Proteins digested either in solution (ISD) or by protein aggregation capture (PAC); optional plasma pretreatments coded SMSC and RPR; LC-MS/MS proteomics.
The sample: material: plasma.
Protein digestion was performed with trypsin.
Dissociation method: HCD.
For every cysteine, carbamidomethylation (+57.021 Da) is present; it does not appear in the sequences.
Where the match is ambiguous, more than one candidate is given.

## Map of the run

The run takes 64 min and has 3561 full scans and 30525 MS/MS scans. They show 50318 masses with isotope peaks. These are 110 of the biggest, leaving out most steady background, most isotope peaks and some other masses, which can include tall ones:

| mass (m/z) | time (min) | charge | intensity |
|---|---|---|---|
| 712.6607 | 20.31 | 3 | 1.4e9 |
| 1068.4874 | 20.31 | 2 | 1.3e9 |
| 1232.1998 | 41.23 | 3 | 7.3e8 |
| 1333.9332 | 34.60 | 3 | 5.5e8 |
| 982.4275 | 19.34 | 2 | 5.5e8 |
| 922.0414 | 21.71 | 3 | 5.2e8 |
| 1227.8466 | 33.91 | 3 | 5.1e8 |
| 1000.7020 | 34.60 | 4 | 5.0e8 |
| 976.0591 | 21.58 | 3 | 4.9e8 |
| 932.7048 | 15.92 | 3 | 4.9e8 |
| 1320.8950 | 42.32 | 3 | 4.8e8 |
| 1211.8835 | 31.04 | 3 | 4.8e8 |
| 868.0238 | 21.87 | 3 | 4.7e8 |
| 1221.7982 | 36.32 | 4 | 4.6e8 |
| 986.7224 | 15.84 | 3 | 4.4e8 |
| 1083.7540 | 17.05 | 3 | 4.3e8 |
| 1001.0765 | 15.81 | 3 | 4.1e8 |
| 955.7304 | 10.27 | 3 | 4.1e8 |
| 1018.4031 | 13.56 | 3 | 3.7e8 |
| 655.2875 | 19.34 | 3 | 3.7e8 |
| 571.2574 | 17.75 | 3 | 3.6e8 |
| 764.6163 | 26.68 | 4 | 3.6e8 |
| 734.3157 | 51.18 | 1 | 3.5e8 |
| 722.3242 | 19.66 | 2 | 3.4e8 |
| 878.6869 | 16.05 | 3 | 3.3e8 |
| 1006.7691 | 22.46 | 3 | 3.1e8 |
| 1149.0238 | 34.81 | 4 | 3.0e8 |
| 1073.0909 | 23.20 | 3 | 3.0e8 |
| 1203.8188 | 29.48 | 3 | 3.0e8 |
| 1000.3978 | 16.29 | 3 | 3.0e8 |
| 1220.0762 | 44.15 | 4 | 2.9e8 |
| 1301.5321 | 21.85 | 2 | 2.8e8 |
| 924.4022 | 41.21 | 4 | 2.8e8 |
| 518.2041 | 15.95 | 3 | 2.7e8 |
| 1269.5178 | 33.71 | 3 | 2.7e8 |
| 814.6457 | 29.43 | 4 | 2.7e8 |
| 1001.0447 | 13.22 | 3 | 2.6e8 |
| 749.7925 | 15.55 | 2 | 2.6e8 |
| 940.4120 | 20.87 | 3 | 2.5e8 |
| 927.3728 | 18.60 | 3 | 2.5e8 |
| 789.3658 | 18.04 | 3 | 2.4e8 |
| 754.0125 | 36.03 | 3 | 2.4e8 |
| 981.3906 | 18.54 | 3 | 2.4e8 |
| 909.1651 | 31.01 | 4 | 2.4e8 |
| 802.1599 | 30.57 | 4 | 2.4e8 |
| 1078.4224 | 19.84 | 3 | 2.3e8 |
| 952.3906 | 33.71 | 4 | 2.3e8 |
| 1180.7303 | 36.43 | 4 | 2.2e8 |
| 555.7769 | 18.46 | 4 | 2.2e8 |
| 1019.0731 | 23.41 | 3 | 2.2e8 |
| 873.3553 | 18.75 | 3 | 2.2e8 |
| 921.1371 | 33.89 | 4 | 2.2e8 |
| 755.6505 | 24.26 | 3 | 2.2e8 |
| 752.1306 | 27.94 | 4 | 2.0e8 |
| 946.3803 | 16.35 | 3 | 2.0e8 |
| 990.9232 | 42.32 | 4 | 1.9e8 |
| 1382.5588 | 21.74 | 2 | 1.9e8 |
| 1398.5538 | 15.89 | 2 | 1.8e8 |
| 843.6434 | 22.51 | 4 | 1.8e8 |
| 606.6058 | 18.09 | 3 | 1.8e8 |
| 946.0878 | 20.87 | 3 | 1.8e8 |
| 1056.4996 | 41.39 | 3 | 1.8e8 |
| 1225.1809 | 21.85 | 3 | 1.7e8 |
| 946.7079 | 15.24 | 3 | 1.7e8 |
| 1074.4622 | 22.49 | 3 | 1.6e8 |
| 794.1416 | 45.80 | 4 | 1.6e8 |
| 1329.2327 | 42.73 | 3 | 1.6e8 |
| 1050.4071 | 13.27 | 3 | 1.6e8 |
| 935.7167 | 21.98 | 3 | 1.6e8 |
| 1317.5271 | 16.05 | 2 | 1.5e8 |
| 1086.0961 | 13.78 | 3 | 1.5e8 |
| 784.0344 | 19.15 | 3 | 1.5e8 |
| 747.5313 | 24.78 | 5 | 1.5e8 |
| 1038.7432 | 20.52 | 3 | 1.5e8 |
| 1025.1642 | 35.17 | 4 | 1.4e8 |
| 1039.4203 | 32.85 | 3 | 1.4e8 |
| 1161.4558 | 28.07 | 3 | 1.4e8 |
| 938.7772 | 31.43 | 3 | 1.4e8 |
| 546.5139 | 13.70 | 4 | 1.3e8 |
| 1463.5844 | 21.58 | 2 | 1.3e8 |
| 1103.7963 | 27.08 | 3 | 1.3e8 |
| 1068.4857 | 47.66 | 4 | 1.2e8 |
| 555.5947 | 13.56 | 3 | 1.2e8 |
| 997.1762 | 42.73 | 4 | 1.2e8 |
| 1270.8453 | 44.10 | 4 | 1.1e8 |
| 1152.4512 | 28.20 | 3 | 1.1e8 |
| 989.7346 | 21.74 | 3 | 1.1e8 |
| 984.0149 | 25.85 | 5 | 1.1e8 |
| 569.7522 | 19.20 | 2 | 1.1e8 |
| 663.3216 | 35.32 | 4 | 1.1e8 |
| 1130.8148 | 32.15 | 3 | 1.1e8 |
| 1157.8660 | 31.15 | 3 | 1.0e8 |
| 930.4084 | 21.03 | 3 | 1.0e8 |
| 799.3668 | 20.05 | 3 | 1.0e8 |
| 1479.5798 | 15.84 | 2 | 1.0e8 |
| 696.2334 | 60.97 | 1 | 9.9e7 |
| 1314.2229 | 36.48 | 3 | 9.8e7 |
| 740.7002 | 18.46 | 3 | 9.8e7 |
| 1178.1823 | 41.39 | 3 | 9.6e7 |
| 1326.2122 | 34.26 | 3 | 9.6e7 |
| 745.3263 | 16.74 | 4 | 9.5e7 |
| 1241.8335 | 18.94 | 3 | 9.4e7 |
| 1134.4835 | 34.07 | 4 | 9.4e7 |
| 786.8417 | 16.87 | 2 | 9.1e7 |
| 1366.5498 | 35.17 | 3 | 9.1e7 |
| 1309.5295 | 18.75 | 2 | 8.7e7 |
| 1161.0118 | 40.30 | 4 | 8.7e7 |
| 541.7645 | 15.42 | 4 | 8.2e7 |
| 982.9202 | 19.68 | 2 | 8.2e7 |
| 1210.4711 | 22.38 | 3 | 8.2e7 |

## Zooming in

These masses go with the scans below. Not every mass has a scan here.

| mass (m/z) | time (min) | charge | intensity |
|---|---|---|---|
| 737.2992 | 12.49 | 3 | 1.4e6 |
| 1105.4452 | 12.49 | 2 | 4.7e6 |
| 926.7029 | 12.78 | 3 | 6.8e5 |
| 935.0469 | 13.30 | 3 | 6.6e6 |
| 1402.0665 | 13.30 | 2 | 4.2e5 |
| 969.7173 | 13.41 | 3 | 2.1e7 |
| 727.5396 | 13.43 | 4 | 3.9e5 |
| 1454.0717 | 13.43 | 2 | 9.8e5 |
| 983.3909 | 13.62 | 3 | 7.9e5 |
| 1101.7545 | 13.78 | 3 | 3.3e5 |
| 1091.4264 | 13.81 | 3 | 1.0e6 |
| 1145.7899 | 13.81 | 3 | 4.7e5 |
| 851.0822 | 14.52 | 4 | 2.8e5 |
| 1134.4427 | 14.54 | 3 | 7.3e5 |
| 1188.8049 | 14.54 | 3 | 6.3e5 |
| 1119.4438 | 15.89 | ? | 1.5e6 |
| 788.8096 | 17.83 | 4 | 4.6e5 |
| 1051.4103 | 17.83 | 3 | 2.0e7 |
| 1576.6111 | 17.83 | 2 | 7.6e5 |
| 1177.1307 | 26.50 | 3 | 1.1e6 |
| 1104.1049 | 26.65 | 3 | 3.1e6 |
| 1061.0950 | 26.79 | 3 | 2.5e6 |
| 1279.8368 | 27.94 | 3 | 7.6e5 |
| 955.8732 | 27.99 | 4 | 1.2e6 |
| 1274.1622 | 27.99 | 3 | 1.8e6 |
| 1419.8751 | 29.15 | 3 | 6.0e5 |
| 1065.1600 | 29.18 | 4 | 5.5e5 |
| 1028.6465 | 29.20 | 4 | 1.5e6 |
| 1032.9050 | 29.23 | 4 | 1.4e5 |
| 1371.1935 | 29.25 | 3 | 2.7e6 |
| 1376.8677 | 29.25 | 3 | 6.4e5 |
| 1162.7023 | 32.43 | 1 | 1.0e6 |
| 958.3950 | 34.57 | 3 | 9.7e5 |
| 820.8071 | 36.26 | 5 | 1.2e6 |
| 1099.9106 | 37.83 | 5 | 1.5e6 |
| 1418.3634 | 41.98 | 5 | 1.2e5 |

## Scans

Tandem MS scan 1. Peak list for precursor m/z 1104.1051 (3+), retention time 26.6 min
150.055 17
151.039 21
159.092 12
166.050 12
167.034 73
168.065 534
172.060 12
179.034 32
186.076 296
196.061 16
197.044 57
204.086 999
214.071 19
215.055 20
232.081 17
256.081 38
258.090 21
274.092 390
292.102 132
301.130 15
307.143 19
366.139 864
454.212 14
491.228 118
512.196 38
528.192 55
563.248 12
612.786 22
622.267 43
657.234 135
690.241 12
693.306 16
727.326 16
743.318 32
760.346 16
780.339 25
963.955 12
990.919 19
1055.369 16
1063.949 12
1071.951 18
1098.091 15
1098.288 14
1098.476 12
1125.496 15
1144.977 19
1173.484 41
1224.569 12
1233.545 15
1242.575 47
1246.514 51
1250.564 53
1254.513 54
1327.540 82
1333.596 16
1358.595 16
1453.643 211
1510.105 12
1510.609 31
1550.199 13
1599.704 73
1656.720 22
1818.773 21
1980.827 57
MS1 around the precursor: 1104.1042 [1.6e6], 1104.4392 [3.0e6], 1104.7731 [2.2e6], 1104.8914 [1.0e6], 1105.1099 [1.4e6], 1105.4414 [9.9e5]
Top candidate: LGN[+2059.7349]WSAMPSCK
Est. probability: 90%
Assigned peaks: 204.086 is HexNAc oxonium, 366.139 is HexHexNAc oxonium, 168.065 is HexNAc-2H2O oxonium, 274.092 is NeuAc-H2O oxonium, 186.076 is HexNAc-H2O oxonium, 1453.643 is Y1, 657.234 is HexHexNAcNeuAc oxonium, 292.102 is NeuAc oxonium, 491.228 is y4, 1599.704 is Y1+Fuc, 1980.827 is Y4, 528.192 is Hex2HexNAc oxonium, 1250.564 is Y0, 622.267 is y5, 512.196 is HexHexNAcFuc oxonium, 743.318 is b7-NH3, 780.339 is y7, 1656.720 is Y2, 1818.773 is Y3, 307.143 is y2, 990.919 is Y4^2, 1071.951 is Y5^2, 727.326 is Y1^2, 693.306 is y6, 760.346 is b7, 301.130 is NW internal, 454.212 is b4-NH3, 159.092 is W immonium

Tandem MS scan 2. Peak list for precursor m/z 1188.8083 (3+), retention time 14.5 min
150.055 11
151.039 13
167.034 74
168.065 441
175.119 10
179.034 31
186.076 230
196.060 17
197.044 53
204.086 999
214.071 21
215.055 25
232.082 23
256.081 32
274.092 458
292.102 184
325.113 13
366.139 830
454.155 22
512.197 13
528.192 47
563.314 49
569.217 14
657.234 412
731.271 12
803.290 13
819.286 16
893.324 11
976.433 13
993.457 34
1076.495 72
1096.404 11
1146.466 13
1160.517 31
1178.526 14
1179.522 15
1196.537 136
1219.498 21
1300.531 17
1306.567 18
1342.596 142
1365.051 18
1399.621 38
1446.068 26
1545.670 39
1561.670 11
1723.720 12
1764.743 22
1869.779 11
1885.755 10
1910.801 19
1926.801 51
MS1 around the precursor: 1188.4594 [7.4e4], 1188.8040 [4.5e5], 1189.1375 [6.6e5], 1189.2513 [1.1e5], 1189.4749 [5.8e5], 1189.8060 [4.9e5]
Top candidate: NNSDISSTR, glycosylated (about 2571 Da of glycan, composition uncertain)
Est. probability: 90%
Assigned peaks: 204.086 is HexNAc oxonium, 366.139 is HexHexNAc oxonium, 274.092 is NeuAc-H2O oxonium, 168.065 is HexNAc-2H2O oxonium, 657.234 is HexHexNAcNeuAc oxonium, 186.076 is HexNAc-H2O oxonium, 292.102 is NeuAc oxonium, 1342.596 is Y1+Fuc, 1196.537 is Y1, 563.314 is y5, 528.192 is Hex2HexNAc oxonium, 1545.670 is Y2+Fuc, 1399.621 is Y2, 993.457 is Y0, 512.197 is HexHexNAcFuc oxonium, 1723.720 is Y4, 1561.670 is Y3, 175.119 is y1, 1885.755 is Y5

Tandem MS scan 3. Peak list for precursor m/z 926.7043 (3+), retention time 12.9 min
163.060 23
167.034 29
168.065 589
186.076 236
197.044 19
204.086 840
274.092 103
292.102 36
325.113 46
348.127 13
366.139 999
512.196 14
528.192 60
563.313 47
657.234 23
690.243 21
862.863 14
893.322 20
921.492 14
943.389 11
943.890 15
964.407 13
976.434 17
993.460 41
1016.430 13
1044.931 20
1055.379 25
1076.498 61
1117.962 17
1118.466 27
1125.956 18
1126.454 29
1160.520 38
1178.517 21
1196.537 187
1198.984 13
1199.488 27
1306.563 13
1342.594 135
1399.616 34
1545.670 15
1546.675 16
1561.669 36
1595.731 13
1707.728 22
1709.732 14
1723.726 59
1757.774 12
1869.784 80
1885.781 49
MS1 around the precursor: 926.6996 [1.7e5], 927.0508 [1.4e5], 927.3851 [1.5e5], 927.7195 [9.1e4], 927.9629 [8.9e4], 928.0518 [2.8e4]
Top candidate: unassigned

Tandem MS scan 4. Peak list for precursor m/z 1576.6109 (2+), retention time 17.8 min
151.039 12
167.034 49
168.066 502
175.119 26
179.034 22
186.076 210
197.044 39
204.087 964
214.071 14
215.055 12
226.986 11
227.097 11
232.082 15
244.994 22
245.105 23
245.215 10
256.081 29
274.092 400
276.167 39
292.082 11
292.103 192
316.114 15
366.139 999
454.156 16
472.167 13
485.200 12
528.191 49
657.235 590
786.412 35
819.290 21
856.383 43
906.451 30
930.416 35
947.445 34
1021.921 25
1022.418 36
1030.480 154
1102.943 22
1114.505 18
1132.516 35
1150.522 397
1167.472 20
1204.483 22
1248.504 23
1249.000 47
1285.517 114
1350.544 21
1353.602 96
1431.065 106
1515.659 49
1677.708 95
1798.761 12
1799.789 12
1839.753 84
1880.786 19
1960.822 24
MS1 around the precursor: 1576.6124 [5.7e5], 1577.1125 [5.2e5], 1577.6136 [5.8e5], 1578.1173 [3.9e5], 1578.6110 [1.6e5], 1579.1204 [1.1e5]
Top candidate: EDALN[+2204.7724]ETR
Est. probability: 90%
Assigned peaks: 366.139 is HexHexNAc oxonium, 204.087 is HexNAc oxonium, 657.235 is HexHexNAcNeuAc oxonium, 168.066 is HexNAc-2H2O oxonium, 274.092 is NeuAc-H2O oxonium, 1150.522 is Y1, 186.076 is HexNAc-H2O oxonium, 292.103 is NeuAc oxonium, 1353.602 is Y2, 1677.708 is Y4, 1839.753 is Y5, 528.191 is Hex2HexNAc oxonium, 1515.659 is Y3, 276.167 is y2, 947.445 is Y0, 175.119 is y1, 316.114 is b3

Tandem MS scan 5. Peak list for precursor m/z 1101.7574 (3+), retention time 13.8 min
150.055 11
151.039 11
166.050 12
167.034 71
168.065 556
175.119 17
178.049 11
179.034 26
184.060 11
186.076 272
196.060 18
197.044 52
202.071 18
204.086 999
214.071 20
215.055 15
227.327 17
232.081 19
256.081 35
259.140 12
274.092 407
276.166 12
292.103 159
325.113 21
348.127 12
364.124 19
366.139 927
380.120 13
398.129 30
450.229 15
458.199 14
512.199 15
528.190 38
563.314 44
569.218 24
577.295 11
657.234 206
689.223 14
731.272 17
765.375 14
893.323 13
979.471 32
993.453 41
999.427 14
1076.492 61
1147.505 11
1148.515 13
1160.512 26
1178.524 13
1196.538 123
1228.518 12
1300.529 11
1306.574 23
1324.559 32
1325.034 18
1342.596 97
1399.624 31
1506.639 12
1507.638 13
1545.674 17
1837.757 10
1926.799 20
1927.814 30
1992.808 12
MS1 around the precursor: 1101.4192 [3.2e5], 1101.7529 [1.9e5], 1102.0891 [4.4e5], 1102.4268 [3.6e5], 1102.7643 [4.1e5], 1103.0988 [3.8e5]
Top candidate: N[+2309.8038]NSDISSTR
Est. probability: 90%
Assigned peaks: 204.086 is HexNAc oxonium, 366.139 is HexHexNAc oxonium, 168.065 is HexNAc-2H2O oxonium, 274.092 is NeuAc-H2O oxonium, 186.076 is HexNAc-H2O oxonium, 657.234 is HexHexNAcNeuAc oxonium, 292.103 is NeuAc oxonium, 1196.538 is Y1, 1342.596 is Y1+Fuc, 563.314 is y5, 993.453 is Y0, 528.190 is Hex2HexNAc oxonium, 1399.624 is Y2, 175.119 is y1, 1545.674 is Y2+Fuc, 450.229 is y4, 512.199 is HexHexNAcFuc oxonium, 765.375 is y7, 276.166 is y2, 259.140 is y2-NH3

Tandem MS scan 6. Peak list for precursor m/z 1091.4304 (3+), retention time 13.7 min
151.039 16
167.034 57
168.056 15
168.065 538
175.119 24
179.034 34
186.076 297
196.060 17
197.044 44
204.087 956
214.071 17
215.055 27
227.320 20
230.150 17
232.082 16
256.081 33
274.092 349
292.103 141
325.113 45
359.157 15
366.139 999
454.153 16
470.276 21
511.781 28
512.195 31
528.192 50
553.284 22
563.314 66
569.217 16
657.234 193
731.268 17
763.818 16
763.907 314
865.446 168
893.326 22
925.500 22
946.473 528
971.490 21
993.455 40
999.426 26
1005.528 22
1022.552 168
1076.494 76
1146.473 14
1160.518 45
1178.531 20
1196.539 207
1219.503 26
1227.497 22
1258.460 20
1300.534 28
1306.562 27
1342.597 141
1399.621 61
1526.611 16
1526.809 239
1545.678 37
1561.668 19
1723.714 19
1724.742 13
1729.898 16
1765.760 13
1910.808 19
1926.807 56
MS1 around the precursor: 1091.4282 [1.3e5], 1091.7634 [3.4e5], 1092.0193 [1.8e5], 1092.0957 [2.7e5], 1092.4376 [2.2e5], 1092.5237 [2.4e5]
Top candidate: NNSDISSTR with an N-glycan of about 2279 Da, composition not settled
Est. probability: 90%
Assigned peaks: 366.139 is HexHexNAc oxonium, 204.087 is HexNAc oxonium, 168.065 is HexNAc-2H2O oxonium, 274.092 is NeuAc-H2O oxonium, 186.076 is HexNAc-H2O oxonium, 1196.539 is Y1, 657.234 is HexHexNAcNeuAc oxonium, 292.103 is NeuAc oxonium, 563.314 is y5, 1399.621 is Y2, 528.192 is Hex2HexNAc oxonium, 993.455 is Y0, 175.119 is y1, 1561.668 is Y3, 1723.714 is Y4

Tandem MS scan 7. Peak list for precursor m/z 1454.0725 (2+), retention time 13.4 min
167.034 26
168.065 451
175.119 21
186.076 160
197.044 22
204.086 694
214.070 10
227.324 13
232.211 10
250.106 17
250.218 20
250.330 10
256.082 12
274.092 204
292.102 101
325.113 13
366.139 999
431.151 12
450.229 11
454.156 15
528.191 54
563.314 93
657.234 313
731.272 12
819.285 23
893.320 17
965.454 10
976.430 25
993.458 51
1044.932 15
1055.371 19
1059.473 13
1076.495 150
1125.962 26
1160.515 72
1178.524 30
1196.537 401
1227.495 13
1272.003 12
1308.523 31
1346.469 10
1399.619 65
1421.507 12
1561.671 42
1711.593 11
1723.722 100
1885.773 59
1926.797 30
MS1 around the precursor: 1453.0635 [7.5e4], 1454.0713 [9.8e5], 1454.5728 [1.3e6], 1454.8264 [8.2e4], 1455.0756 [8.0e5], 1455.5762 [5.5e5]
Top candidate: N[+1913.6770]NSDISSTR
Est. probability: 90%
Assigned peaks: 366.139 is HexHexNAc oxonium, 204.086 is HexNAc oxonium, 168.065 is HexNAc-2H2O oxonium, 1196.537 is Y1, 657.234 is HexHexNAcNeuAc oxonium, 274.092 is NeuAc-H2O oxonium, 186.076 is HexNAc-H2O oxonium, 292.102 is NeuAc oxonium, 1723.722 is Y4, 563.314 is y5, 1399.619 is Y2, 1885.773 is Y5, 528.191 is Hex2HexNAc oxonium, 993.458 is Y0, 1561.671 is Y3, 175.119 is y1, 431.151 is b4, 450.229 is y4

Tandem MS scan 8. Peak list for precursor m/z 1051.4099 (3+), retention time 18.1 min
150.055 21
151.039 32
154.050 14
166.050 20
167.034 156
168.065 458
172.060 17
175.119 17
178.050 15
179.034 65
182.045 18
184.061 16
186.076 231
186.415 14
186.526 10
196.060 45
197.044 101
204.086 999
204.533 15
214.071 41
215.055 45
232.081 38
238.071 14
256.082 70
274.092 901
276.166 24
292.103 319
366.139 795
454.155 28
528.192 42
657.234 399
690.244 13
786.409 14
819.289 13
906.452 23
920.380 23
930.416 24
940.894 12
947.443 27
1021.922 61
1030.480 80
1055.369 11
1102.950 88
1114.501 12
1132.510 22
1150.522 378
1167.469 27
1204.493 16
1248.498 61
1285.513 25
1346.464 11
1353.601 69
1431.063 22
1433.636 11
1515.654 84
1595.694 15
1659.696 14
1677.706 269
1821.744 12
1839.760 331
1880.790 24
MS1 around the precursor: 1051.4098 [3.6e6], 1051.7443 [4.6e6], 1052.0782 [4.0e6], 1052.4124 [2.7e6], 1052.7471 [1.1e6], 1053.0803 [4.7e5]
Top candidate: EDALN[+2204.7724]ETR
Est. probability: 90%
Assigned peaks: 204.086 is HexNAc oxonium, 274.092 is NeuAc-H2O oxonium, 366.139 is HexHexNAc oxonium, 168.065 is HexNAc-2H2O oxonium, 657.234 is HexHexNAcNeuAc oxonium, 1150.522 is Y1, 1839.760 is Y5, 292.103 is NeuAc oxonium, 1677.706 is Y4, 186.076 is HexNAc-H2O oxonium, 1515.654 is Y3, 1353.601 is Y2, 528.192 is Hex2HexNAc oxonium, 947.443 is Y0, 276.166 is y2, 920.380 is Y5^2, 175.119 is y1

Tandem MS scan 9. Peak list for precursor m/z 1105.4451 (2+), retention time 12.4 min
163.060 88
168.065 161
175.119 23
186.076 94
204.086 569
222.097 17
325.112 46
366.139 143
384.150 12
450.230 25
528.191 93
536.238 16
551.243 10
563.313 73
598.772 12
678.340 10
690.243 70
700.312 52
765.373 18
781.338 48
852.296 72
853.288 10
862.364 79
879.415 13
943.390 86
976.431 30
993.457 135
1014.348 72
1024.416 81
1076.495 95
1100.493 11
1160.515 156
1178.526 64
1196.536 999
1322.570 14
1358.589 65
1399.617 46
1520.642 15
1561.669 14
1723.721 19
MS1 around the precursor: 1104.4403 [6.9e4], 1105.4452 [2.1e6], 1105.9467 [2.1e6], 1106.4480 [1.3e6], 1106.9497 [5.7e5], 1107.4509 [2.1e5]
Top candidate: N[+1216.4229]NSDISSTR
Est. probability: 90%
Assigned peaks: 1196.536 is Y1, 204.086 is HexNAc oxonium, 168.065 is HexNAc-2H2O oxonium, 366.139 is HexHexNAc oxonium, 993.457 is Y0, 186.076 is HexNAc-H2O oxonium, 528.191 is Hex2HexNAc oxonium, 943.390 is Y5^2, 862.364 is Y4^2, 563.313 is y5, 700.312 is Y2^2, 781.338 is Y3^2, 1399.617 is Y2, 450.230 is y4, 175.119 is y1, 1723.721 is Y4, 765.373 is y7, 1561.669 is Y3, 879.415 is y8, 598.772 is Y1^2, 678.340 is y6

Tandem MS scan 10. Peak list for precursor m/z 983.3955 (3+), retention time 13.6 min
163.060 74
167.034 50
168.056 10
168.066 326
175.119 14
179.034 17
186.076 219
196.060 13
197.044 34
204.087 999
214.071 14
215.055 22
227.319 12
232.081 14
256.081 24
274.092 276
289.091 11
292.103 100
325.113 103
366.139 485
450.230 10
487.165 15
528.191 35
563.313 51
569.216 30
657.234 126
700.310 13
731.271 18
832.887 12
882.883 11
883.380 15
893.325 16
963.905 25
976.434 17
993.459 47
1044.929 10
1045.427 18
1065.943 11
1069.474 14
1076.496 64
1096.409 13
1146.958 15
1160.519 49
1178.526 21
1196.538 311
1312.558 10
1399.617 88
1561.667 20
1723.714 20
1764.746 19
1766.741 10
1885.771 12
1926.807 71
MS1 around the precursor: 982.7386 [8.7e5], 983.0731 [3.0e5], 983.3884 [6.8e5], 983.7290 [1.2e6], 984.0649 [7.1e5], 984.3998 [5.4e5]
Top candidate: N[+1954.7036]NSDISSTR
Est. probability: 90%
Assigned peaks: 204.087 is HexNAc oxonium, 366.139 is HexHexNAc oxonium, 168.066 is HexNAc-2H2O oxonium, 1196.538 is Y1, 274.092 is NeuAc-H2O oxonium, 186.076 is HexNAc-H2O oxonium, 657.234 is HexHexNAcNeuAc oxonium, 292.103 is NeuAc oxonium, 1399.617 is Y2, 563.313 is y5, 993.459 is Y0, 528.191 is Hex2HexNAc oxonium, 1723.714 is Y4, 1561.667 is Y3, 175.119 is y1, 700.310 is Y2^2, 1885.771 is Y5, 450.230 is y4

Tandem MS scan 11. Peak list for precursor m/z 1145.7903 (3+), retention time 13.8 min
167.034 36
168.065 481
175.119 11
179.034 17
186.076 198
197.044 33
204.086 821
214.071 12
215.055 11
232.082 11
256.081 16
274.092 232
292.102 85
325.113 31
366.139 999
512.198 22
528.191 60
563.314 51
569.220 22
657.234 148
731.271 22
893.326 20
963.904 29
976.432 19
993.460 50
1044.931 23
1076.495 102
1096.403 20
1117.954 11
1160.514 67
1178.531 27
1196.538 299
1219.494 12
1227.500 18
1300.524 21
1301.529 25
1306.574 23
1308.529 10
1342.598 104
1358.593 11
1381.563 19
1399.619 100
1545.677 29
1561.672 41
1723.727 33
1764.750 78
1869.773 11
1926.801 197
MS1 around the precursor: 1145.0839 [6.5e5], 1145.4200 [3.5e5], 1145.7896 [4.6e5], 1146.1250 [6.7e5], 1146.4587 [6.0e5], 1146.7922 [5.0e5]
Top candidate: NNSDISSTR, glycosylated (about 2442 Da of glycan, composition uncertain)
Est. probability: 90%
Assigned peaks: 366.139 is HexHexNAc oxonium, 204.086 is HexNAc oxonium, 168.065 is HexNAc-2H2O oxonium, 1196.538 is Y1, 186.076 is HexNAc-H2O oxonium, 1342.598 is Y1+Fuc, 1399.619 is Y2, 528.191 is Hex2HexNAc oxonium, 563.314 is y5, 993.460 is Y0, 1561.672 is Y3, 1723.727 is Y4, 1545.677 is Y2+Fuc, 512.198 is HexHexNAcFuc oxonium, 175.119 is y1

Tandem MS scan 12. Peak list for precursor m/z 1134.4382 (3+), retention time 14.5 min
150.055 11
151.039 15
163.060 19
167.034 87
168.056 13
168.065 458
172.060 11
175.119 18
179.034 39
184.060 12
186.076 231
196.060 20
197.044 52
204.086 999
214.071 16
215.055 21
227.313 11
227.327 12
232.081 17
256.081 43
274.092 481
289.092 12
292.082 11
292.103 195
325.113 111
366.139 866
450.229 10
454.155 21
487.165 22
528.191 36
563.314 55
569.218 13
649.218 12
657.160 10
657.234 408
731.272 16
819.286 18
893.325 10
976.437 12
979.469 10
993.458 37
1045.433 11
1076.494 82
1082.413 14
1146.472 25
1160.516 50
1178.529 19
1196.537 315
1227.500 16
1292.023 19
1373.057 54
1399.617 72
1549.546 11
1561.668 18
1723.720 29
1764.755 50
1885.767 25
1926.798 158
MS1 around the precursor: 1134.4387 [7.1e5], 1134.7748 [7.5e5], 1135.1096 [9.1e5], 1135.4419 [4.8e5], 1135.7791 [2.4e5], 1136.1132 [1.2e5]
Top candidate: N[+2407.8518]NSDISSTR
Est. probability: 90%
Assigned peaks: 204.086 is HexNAc oxonium, 366.139 is HexHexNAc oxonium, 274.092 is NeuAc-H2O oxonium, 168.065 is HexNAc-2H2O oxonium, 657.234 is HexHexNAcNeuAc oxonium, 1196.537 is Y1, 186.076 is HexNAc-H2O oxonium, 292.103 is NeuAc oxonium, 1399.617 is Y2, 563.314 is y5, 993.458 is Y0, 528.191 is Hex2HexNAc oxonium, 1723.720 is Y4, 1885.767 is Y5, 1561.668 is Y3, 175.119 is y1, 450.229 is y4

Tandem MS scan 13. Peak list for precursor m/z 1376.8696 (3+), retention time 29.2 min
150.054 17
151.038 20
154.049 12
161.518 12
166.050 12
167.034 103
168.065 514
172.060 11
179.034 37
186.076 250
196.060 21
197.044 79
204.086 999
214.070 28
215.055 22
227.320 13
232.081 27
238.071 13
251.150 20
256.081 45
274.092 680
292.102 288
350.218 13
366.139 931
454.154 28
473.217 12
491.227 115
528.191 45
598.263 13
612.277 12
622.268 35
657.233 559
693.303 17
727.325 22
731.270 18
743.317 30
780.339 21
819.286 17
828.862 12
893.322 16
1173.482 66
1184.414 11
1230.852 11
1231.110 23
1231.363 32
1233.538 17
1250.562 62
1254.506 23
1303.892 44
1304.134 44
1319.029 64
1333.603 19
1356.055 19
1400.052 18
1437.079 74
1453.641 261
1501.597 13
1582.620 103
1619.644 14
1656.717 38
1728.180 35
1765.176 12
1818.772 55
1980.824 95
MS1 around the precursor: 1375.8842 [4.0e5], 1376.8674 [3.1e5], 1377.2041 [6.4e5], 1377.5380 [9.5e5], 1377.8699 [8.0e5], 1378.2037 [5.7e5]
Top candidate: LGNWSAMPSCK carrying about 2878 Da of N-glycan of unsettled composition
Est. probability: 90%
Assigned peaks: 204.086 is HexNAc oxonium, 366.139 is HexHexNAc oxonium, 274.092 is NeuAc-H2O oxonium, 657.233 is HexHexNAcNeuAc oxonium, 168.065 is HexNAc-2H2O oxonium, 292.102 is NeuAc oxonium, 1453.641 is Y1, 186.076 is HexNAc-H2O oxonium, 491.227 is y4, 1980.824 is Y4, 1250.562 is Y0, 1818.772 is Y3, 528.191 is Hex2HexNAc oxonium, 1656.717 is Y2, 622.268 is y5, 743.317 is b7-NH3, 727.325 is Y1^2, 780.339 is y7, 693.303 is y6, 473.217 is y4-H2O, 612.277 is b6-NH3, 828.862 is Y2^2

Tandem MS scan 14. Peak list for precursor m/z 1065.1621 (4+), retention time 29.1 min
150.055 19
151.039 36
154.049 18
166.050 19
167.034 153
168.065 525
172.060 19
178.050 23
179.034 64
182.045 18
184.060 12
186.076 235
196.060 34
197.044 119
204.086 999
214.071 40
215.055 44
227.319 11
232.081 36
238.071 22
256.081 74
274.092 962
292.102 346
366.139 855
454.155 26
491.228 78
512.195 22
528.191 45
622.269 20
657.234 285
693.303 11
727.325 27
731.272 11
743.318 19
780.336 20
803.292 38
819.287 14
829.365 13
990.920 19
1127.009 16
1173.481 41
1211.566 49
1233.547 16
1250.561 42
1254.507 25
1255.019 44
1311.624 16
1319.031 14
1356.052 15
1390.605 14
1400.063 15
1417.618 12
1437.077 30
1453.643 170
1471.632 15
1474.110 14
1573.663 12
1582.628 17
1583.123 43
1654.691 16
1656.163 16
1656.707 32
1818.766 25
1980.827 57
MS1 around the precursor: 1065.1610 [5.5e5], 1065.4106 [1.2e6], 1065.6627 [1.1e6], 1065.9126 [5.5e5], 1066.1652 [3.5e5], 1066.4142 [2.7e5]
Top candidate: LGN[+3007.0580]WSAMPSCK
Est. probability: 90%
Assigned peaks: 204.086 is HexNAc oxonium, 274.092 is NeuAc-H2O oxonium, 366.139 is HexHexNAc oxonium, 168.065 is HexNAc-2H2O oxonium, 292.102 is NeuAc oxonium, 657.234 is HexHexNAcNeuAc oxonium, 186.076 is HexNAc-H2O oxonium, 1453.643 is Y1, 491.228 is y4, 1980.827 is Y4, 528.191 is Hex2HexNAc oxonium, 1250.561 is Y0, 1656.707 is Y2, 727.325 is Y1^2, 1818.766 is Y3, 512.195 is HexHexNAcFuc oxonium, 622.269 is y5, 780.336 is y7, 990.920 is Y4^2, 743.318 is b7-NH3, 693.303 is y6

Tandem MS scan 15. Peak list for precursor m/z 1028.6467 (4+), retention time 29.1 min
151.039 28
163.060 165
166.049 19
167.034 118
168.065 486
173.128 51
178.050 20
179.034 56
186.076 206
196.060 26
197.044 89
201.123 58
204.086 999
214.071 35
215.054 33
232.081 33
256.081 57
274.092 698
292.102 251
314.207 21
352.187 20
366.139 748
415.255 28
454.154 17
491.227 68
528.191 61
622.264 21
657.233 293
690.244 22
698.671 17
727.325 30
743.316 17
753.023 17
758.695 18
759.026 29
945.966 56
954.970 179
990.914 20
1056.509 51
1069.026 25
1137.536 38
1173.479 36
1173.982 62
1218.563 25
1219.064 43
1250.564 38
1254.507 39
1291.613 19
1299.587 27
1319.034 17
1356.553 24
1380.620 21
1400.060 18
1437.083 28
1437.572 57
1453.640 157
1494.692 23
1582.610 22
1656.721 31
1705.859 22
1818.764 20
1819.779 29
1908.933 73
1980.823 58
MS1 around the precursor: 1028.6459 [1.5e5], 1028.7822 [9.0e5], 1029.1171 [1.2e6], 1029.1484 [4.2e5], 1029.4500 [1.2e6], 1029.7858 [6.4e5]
Top candidate: LGN[+2861.0001]WSAMPSCK
Est. probability: 90%
Assigned peaks: 204.086 is HexNAc oxonium, 366.139 is HexHexNAc oxonium, 274.092 is NeuAc-H2O oxonium, 168.065 is HexNAc-2H2O oxonium, 657.233 is HexHexNAcNeuAc oxonium, 292.102 is NeuAc oxonium, 186.076 is HexNAc-H2O oxonium, 1453.640 is Y1, 491.227 is y4, 528.191 is Hex2HexNAc oxonium, 1980.823 is Y4, 1250.564 is Y0, 1656.721 is Y2, 727.325 is Y1^2, 1819.779 is Y3 M+1, 622.264 is y5, 1818.764 is Y3, 990.914 is Y4^2, 743.316 is b7-NH3

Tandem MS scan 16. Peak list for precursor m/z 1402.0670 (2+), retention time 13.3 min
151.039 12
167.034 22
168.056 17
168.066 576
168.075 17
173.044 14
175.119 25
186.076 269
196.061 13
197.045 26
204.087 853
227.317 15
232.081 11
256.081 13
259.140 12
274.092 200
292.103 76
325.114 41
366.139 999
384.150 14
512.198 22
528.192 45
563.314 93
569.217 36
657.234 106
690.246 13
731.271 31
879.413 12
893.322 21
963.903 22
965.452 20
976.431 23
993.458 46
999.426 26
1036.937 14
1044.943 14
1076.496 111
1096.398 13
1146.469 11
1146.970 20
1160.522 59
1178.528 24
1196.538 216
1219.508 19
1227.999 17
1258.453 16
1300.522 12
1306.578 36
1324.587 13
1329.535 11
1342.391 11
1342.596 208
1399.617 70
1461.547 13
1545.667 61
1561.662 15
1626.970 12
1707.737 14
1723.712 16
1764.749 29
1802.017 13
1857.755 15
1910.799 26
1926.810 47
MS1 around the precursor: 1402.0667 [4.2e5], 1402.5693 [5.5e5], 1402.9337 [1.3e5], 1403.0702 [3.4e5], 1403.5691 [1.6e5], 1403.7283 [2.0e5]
Top candidate: NNSDISSTR, glycosylated (about 1810 Da of glycan, composition uncertain)
Est. probability: 90%
Assigned peaks: 366.139 is HexHexNAc oxonium, 204.087 is HexNAc oxonium, 168.066 is HexNAc-2H2O oxonium, 186.076 is HexNAc-H2O oxonium, 1196.538 is Y1, 1342.596 is Y1+Fuc, 563.314 is y5, 1399.617 is Y2, 1545.667 is Y2+Fuc, 993.458 is Y0, 528.192 is Hex2HexNAc oxonium, 175.119 is y1, 512.198 is HexHexNAcFuc oxonium, 1723.712 is Y4, 1561.662 is Y3, 259.140 is y2-NH3, 879.413 is y8

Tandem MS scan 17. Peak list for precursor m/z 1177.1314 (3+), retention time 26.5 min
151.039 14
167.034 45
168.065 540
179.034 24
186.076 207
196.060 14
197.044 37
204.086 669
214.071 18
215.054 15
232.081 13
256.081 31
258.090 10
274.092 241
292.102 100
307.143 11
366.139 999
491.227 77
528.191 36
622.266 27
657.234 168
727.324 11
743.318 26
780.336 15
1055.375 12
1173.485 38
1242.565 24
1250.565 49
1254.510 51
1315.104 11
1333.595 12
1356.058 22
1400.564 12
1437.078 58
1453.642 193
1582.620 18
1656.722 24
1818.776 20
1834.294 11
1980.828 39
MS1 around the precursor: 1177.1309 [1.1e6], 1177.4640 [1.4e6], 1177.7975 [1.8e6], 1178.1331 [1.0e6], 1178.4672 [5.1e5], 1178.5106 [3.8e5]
Top candidate: LGN[+2278.8092]WSAMPSCK
Est. probability: 90%
Assigned peaks: 366.139 is HexHexNAc oxonium, 204.086 is HexNAc oxonium, 168.065 is HexNAc-2H2O oxonium, 274.092 is NeuAc-H2O oxonium, 186.076 is HexNAc-H2O oxonium, 1453.642 is Y1, 657.234 is HexHexNAcNeuAc oxonium, 292.102 is NeuAc oxonium, 491.227 is y4, 1250.565 is Y0, 1980.828 is Y4, 528.191 is Hex2HexNAc oxonium, 622.266 is y5, 743.318 is b7-NH3, 1656.722 is Y2, 1818.776 is Y3, 780.336 is y7, 727.324 is Y1^2, 307.143 is y2

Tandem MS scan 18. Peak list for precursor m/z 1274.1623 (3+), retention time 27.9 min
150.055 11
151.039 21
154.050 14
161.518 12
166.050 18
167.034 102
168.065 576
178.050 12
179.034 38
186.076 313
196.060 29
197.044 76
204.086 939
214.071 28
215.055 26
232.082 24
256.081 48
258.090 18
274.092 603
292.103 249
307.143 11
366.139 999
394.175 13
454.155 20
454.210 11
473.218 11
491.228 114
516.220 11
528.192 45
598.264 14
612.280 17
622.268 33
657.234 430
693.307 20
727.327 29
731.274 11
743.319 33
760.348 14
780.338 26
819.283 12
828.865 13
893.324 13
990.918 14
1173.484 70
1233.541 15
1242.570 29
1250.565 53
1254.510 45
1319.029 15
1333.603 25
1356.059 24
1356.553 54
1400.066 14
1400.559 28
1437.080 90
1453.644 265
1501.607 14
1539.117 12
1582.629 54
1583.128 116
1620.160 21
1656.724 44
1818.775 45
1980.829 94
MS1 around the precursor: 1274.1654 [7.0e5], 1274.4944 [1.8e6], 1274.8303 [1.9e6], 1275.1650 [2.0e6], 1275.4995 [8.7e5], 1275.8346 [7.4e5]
Top candidate: LGN[+2569.9046]WSAMPSCK
Est. probability: 90%
Assigned peaks: 366.139 is HexHexNAc oxonium, 204.086 is HexNAc oxonium, 274.092 is NeuAc-H2O oxonium, 168.065 is HexNAc-2H2O oxonium, 657.234 is HexHexNAcNeuAc oxonium, 186.076 is HexNAc-H2O oxonium, 1453.644 is Y1, 292.103 is NeuAc oxonium, 491.228 is y4, 1980.829 is Y4, 1250.565 is Y0, 528.192 is Hex2HexNAc oxonium, 1818.775 is Y3, 1656.724 is Y2, 622.268 is y5, 743.319 is b7-NH3, 727.327 is Y1^2, 780.338 is y7, 693.307 is y6, 612.280 is b6-NH3, 760.348 is b7, 990.918 is Y4^2, 394.175 is y3, 828.865 is Y2^2, 307.143 is y2, 473.218 is y4-H2O, 454.210 is b4-NH3

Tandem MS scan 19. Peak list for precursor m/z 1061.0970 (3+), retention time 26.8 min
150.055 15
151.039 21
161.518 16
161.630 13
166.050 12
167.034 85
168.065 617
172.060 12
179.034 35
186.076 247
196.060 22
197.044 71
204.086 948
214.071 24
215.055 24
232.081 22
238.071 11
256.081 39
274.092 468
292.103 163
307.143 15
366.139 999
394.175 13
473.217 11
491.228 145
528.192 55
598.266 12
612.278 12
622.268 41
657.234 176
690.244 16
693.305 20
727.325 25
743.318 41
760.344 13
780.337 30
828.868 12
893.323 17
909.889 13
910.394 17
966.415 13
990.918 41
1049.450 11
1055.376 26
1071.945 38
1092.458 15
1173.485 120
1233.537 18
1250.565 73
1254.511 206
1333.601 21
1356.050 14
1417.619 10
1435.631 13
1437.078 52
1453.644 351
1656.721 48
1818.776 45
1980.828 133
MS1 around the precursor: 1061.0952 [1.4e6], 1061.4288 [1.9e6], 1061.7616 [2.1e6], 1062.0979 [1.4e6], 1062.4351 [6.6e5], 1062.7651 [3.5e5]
Top candidate: LGNWSAMPSCK carrying about 1931 Da of N-glycan of unsettled composition
Est. probability: 90%
Assigned peaks: 366.139 is HexHexNAc oxonium, 204.086 is HexNAc oxonium, 168.065 is HexNAc-2H2O oxonium, 1453.644 is Y1, 186.076 is HexNAc-H2O oxonium, 491.228 is y4, 1980.828 is Y4, 1250.565 is Y0, 528.192 is Hex2HexNAc oxonium, 1656.721 is Y2, 1818.776 is Y3, 743.318 is b7-NH3, 990.918 is Y4^2, 622.268 is y5, 1071.945 is Y5^2, 780.337 is y7, 727.325 is Y1^2, 693.305 is y6, 910.394 is Y3^2 M+1, 307.143 is y2, 760.344 is b7, 394.175 is y3, 909.889 is Y3^2, 966.415 is y8, 612.278 is b6-NH3, 828.868 is Y2^2, 473.217 is y4-H2O

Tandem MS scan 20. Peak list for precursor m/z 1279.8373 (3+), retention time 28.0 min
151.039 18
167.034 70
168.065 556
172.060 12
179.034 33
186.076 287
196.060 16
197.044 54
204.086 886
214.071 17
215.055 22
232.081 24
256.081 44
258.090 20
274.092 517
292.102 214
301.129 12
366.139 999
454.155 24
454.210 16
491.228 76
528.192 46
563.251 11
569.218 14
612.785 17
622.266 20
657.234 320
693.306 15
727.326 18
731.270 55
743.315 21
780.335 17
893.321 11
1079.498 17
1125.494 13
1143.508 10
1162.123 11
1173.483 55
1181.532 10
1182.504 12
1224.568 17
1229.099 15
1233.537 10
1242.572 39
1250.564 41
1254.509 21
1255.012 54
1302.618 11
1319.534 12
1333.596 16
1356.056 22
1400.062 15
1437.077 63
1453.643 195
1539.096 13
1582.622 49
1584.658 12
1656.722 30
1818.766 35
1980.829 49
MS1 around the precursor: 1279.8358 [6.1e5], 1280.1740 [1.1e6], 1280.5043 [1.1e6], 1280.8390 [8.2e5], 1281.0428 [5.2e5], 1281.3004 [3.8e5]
Top candidate: LGNWSAMPSCK carrying about 2587 Da of N-glycan of unsettled composition
Est. probability: 90%
Assigned peaks: 366.139 is HexHexNAc oxonium, 204.086 is HexNAc oxonium, 168.065 is HexNAc-2H2O oxonium, 274.092 is NeuAc-H2O oxonium, 657.234 is HexHexNAcNeuAc oxonium, 186.076 is HexNAc-H2O oxonium, 292.102 is NeuAc oxonium, 1453.643 is Y1, 491.228 is y4, 1980.829 is Y4, 528.192 is Hex2HexNAc oxonium, 1250.564 is Y0, 1818.766 is Y3, 1656.722 is Y2, 743.315 is b7-NH3, 622.266 is y5, 727.326 is Y1^2, 780.335 is y7, 454.210 is b4-NH3, 693.306 is y6, 301.129 is NW internal

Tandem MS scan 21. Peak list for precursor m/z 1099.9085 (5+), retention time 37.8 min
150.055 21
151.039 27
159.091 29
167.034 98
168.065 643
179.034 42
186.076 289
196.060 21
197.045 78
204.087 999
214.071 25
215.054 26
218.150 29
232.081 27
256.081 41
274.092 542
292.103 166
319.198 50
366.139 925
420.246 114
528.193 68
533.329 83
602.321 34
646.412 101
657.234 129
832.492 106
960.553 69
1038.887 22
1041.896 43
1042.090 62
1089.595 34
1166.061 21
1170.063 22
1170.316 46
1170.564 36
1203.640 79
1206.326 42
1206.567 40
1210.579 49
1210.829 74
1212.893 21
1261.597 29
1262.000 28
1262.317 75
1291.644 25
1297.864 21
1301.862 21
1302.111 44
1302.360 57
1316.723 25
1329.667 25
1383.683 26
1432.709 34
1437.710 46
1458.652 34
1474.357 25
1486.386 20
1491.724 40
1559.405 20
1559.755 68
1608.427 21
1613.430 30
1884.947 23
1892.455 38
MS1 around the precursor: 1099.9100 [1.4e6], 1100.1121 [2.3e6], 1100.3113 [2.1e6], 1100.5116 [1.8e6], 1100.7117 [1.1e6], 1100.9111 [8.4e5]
Top candidate: no reliable match

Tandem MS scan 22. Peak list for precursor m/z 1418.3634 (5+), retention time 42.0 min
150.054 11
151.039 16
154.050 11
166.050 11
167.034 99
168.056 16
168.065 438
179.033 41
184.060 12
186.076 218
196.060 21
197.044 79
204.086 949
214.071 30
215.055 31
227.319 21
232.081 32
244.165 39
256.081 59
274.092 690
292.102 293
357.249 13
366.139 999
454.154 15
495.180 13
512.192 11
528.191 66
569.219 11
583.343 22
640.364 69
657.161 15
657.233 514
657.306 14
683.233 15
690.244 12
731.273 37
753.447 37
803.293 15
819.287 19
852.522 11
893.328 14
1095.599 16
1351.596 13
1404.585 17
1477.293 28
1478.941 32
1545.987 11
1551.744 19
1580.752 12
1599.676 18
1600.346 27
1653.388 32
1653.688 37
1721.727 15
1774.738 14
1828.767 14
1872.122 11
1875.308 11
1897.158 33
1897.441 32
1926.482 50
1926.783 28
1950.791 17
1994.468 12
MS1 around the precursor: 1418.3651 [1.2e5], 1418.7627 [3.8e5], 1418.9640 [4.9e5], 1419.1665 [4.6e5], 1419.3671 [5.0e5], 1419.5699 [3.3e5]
Top candidate: no reliable match

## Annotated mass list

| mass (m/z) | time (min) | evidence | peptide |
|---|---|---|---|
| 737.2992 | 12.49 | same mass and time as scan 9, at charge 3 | N[+1216.4229]NSDISSTR |
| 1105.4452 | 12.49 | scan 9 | N[+1216.4229]NSDISSTR |
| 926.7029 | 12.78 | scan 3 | unknown |
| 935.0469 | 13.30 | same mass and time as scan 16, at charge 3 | NNSDISSTR carrying about 1810 Da of N-glycan of unsettled composition |
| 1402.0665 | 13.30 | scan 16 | NNSDISSTR plus an N-glycan near 1810 Da; its composition is open |
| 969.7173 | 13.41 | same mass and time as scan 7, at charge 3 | N[+1913.6770]NSDISSTR |
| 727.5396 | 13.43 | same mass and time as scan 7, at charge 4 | N[+1913.6770]NSDISSTR |
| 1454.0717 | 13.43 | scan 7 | N[+1913.6770]NSDISSTR |
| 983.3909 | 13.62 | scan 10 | N[+1954.7036]NSDISSTR |
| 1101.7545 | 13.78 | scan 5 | N[+2309.8038]NSDISSTR |
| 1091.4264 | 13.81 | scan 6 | NNSDISSTR, glycosylated (about 2279 Da of glycan, composition uncertain) |
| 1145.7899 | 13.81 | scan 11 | NNSDISSTR, glycosylated (about 2442 Da of glycan, composition uncertain) |
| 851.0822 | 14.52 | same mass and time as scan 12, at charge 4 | N[+2407.8518]NSDISSTR |
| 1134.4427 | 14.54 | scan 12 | N[+2407.8518]NSDISSTR |
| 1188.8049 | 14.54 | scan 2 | NNSDISSTR with an N-glycan of about 2571 Da, composition not settled |
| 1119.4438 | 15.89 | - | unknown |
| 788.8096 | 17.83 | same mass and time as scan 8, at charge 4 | EDALN[+2204.7724]ETR |
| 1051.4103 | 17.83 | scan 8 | EDALN[+2204.7724]ETR |
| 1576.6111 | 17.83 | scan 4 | EDALN[+2204.7724]ETR |
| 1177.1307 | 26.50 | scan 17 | LGN[+2278.8092]WSAMPSCK |
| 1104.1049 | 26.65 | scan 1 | LGN[+2059.7349]WSAMPSCK |
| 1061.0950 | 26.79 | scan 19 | LGNWSAMPSCK carrying about 1931 Da of N-glycan of unsettled composition |
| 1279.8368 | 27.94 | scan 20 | LGNWSAMPSCK plus an N-glycan near 2587 Da; its composition is open |
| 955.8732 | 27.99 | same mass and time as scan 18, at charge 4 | LGN[+2569.9046]WSAMPSCK |
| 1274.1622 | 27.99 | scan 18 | LGN[+2569.9046]WSAMPSCK |
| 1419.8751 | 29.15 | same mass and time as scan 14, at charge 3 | LGN[+3007.0580]WSAMPSCK |
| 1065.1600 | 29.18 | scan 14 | LGN[+3007.0580]WSAMPSCK |
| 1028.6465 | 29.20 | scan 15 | LGN[+2861.0001]WSAMPSCK |
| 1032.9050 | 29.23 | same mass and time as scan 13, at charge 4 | LGNWSAMPSCK carrying about 2878 Da of N-glycan of unsettled composition |
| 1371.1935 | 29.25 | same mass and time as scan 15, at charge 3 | LGN[+2861.0001]WSAMPSCK |
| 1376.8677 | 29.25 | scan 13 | LGNWSAMPSCK, glycosylated (about 2878 Da of glycan, composition uncertain) |
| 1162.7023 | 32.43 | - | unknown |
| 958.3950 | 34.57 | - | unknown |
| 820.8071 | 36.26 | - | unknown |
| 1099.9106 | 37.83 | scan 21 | unknown |
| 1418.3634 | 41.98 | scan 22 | unknown |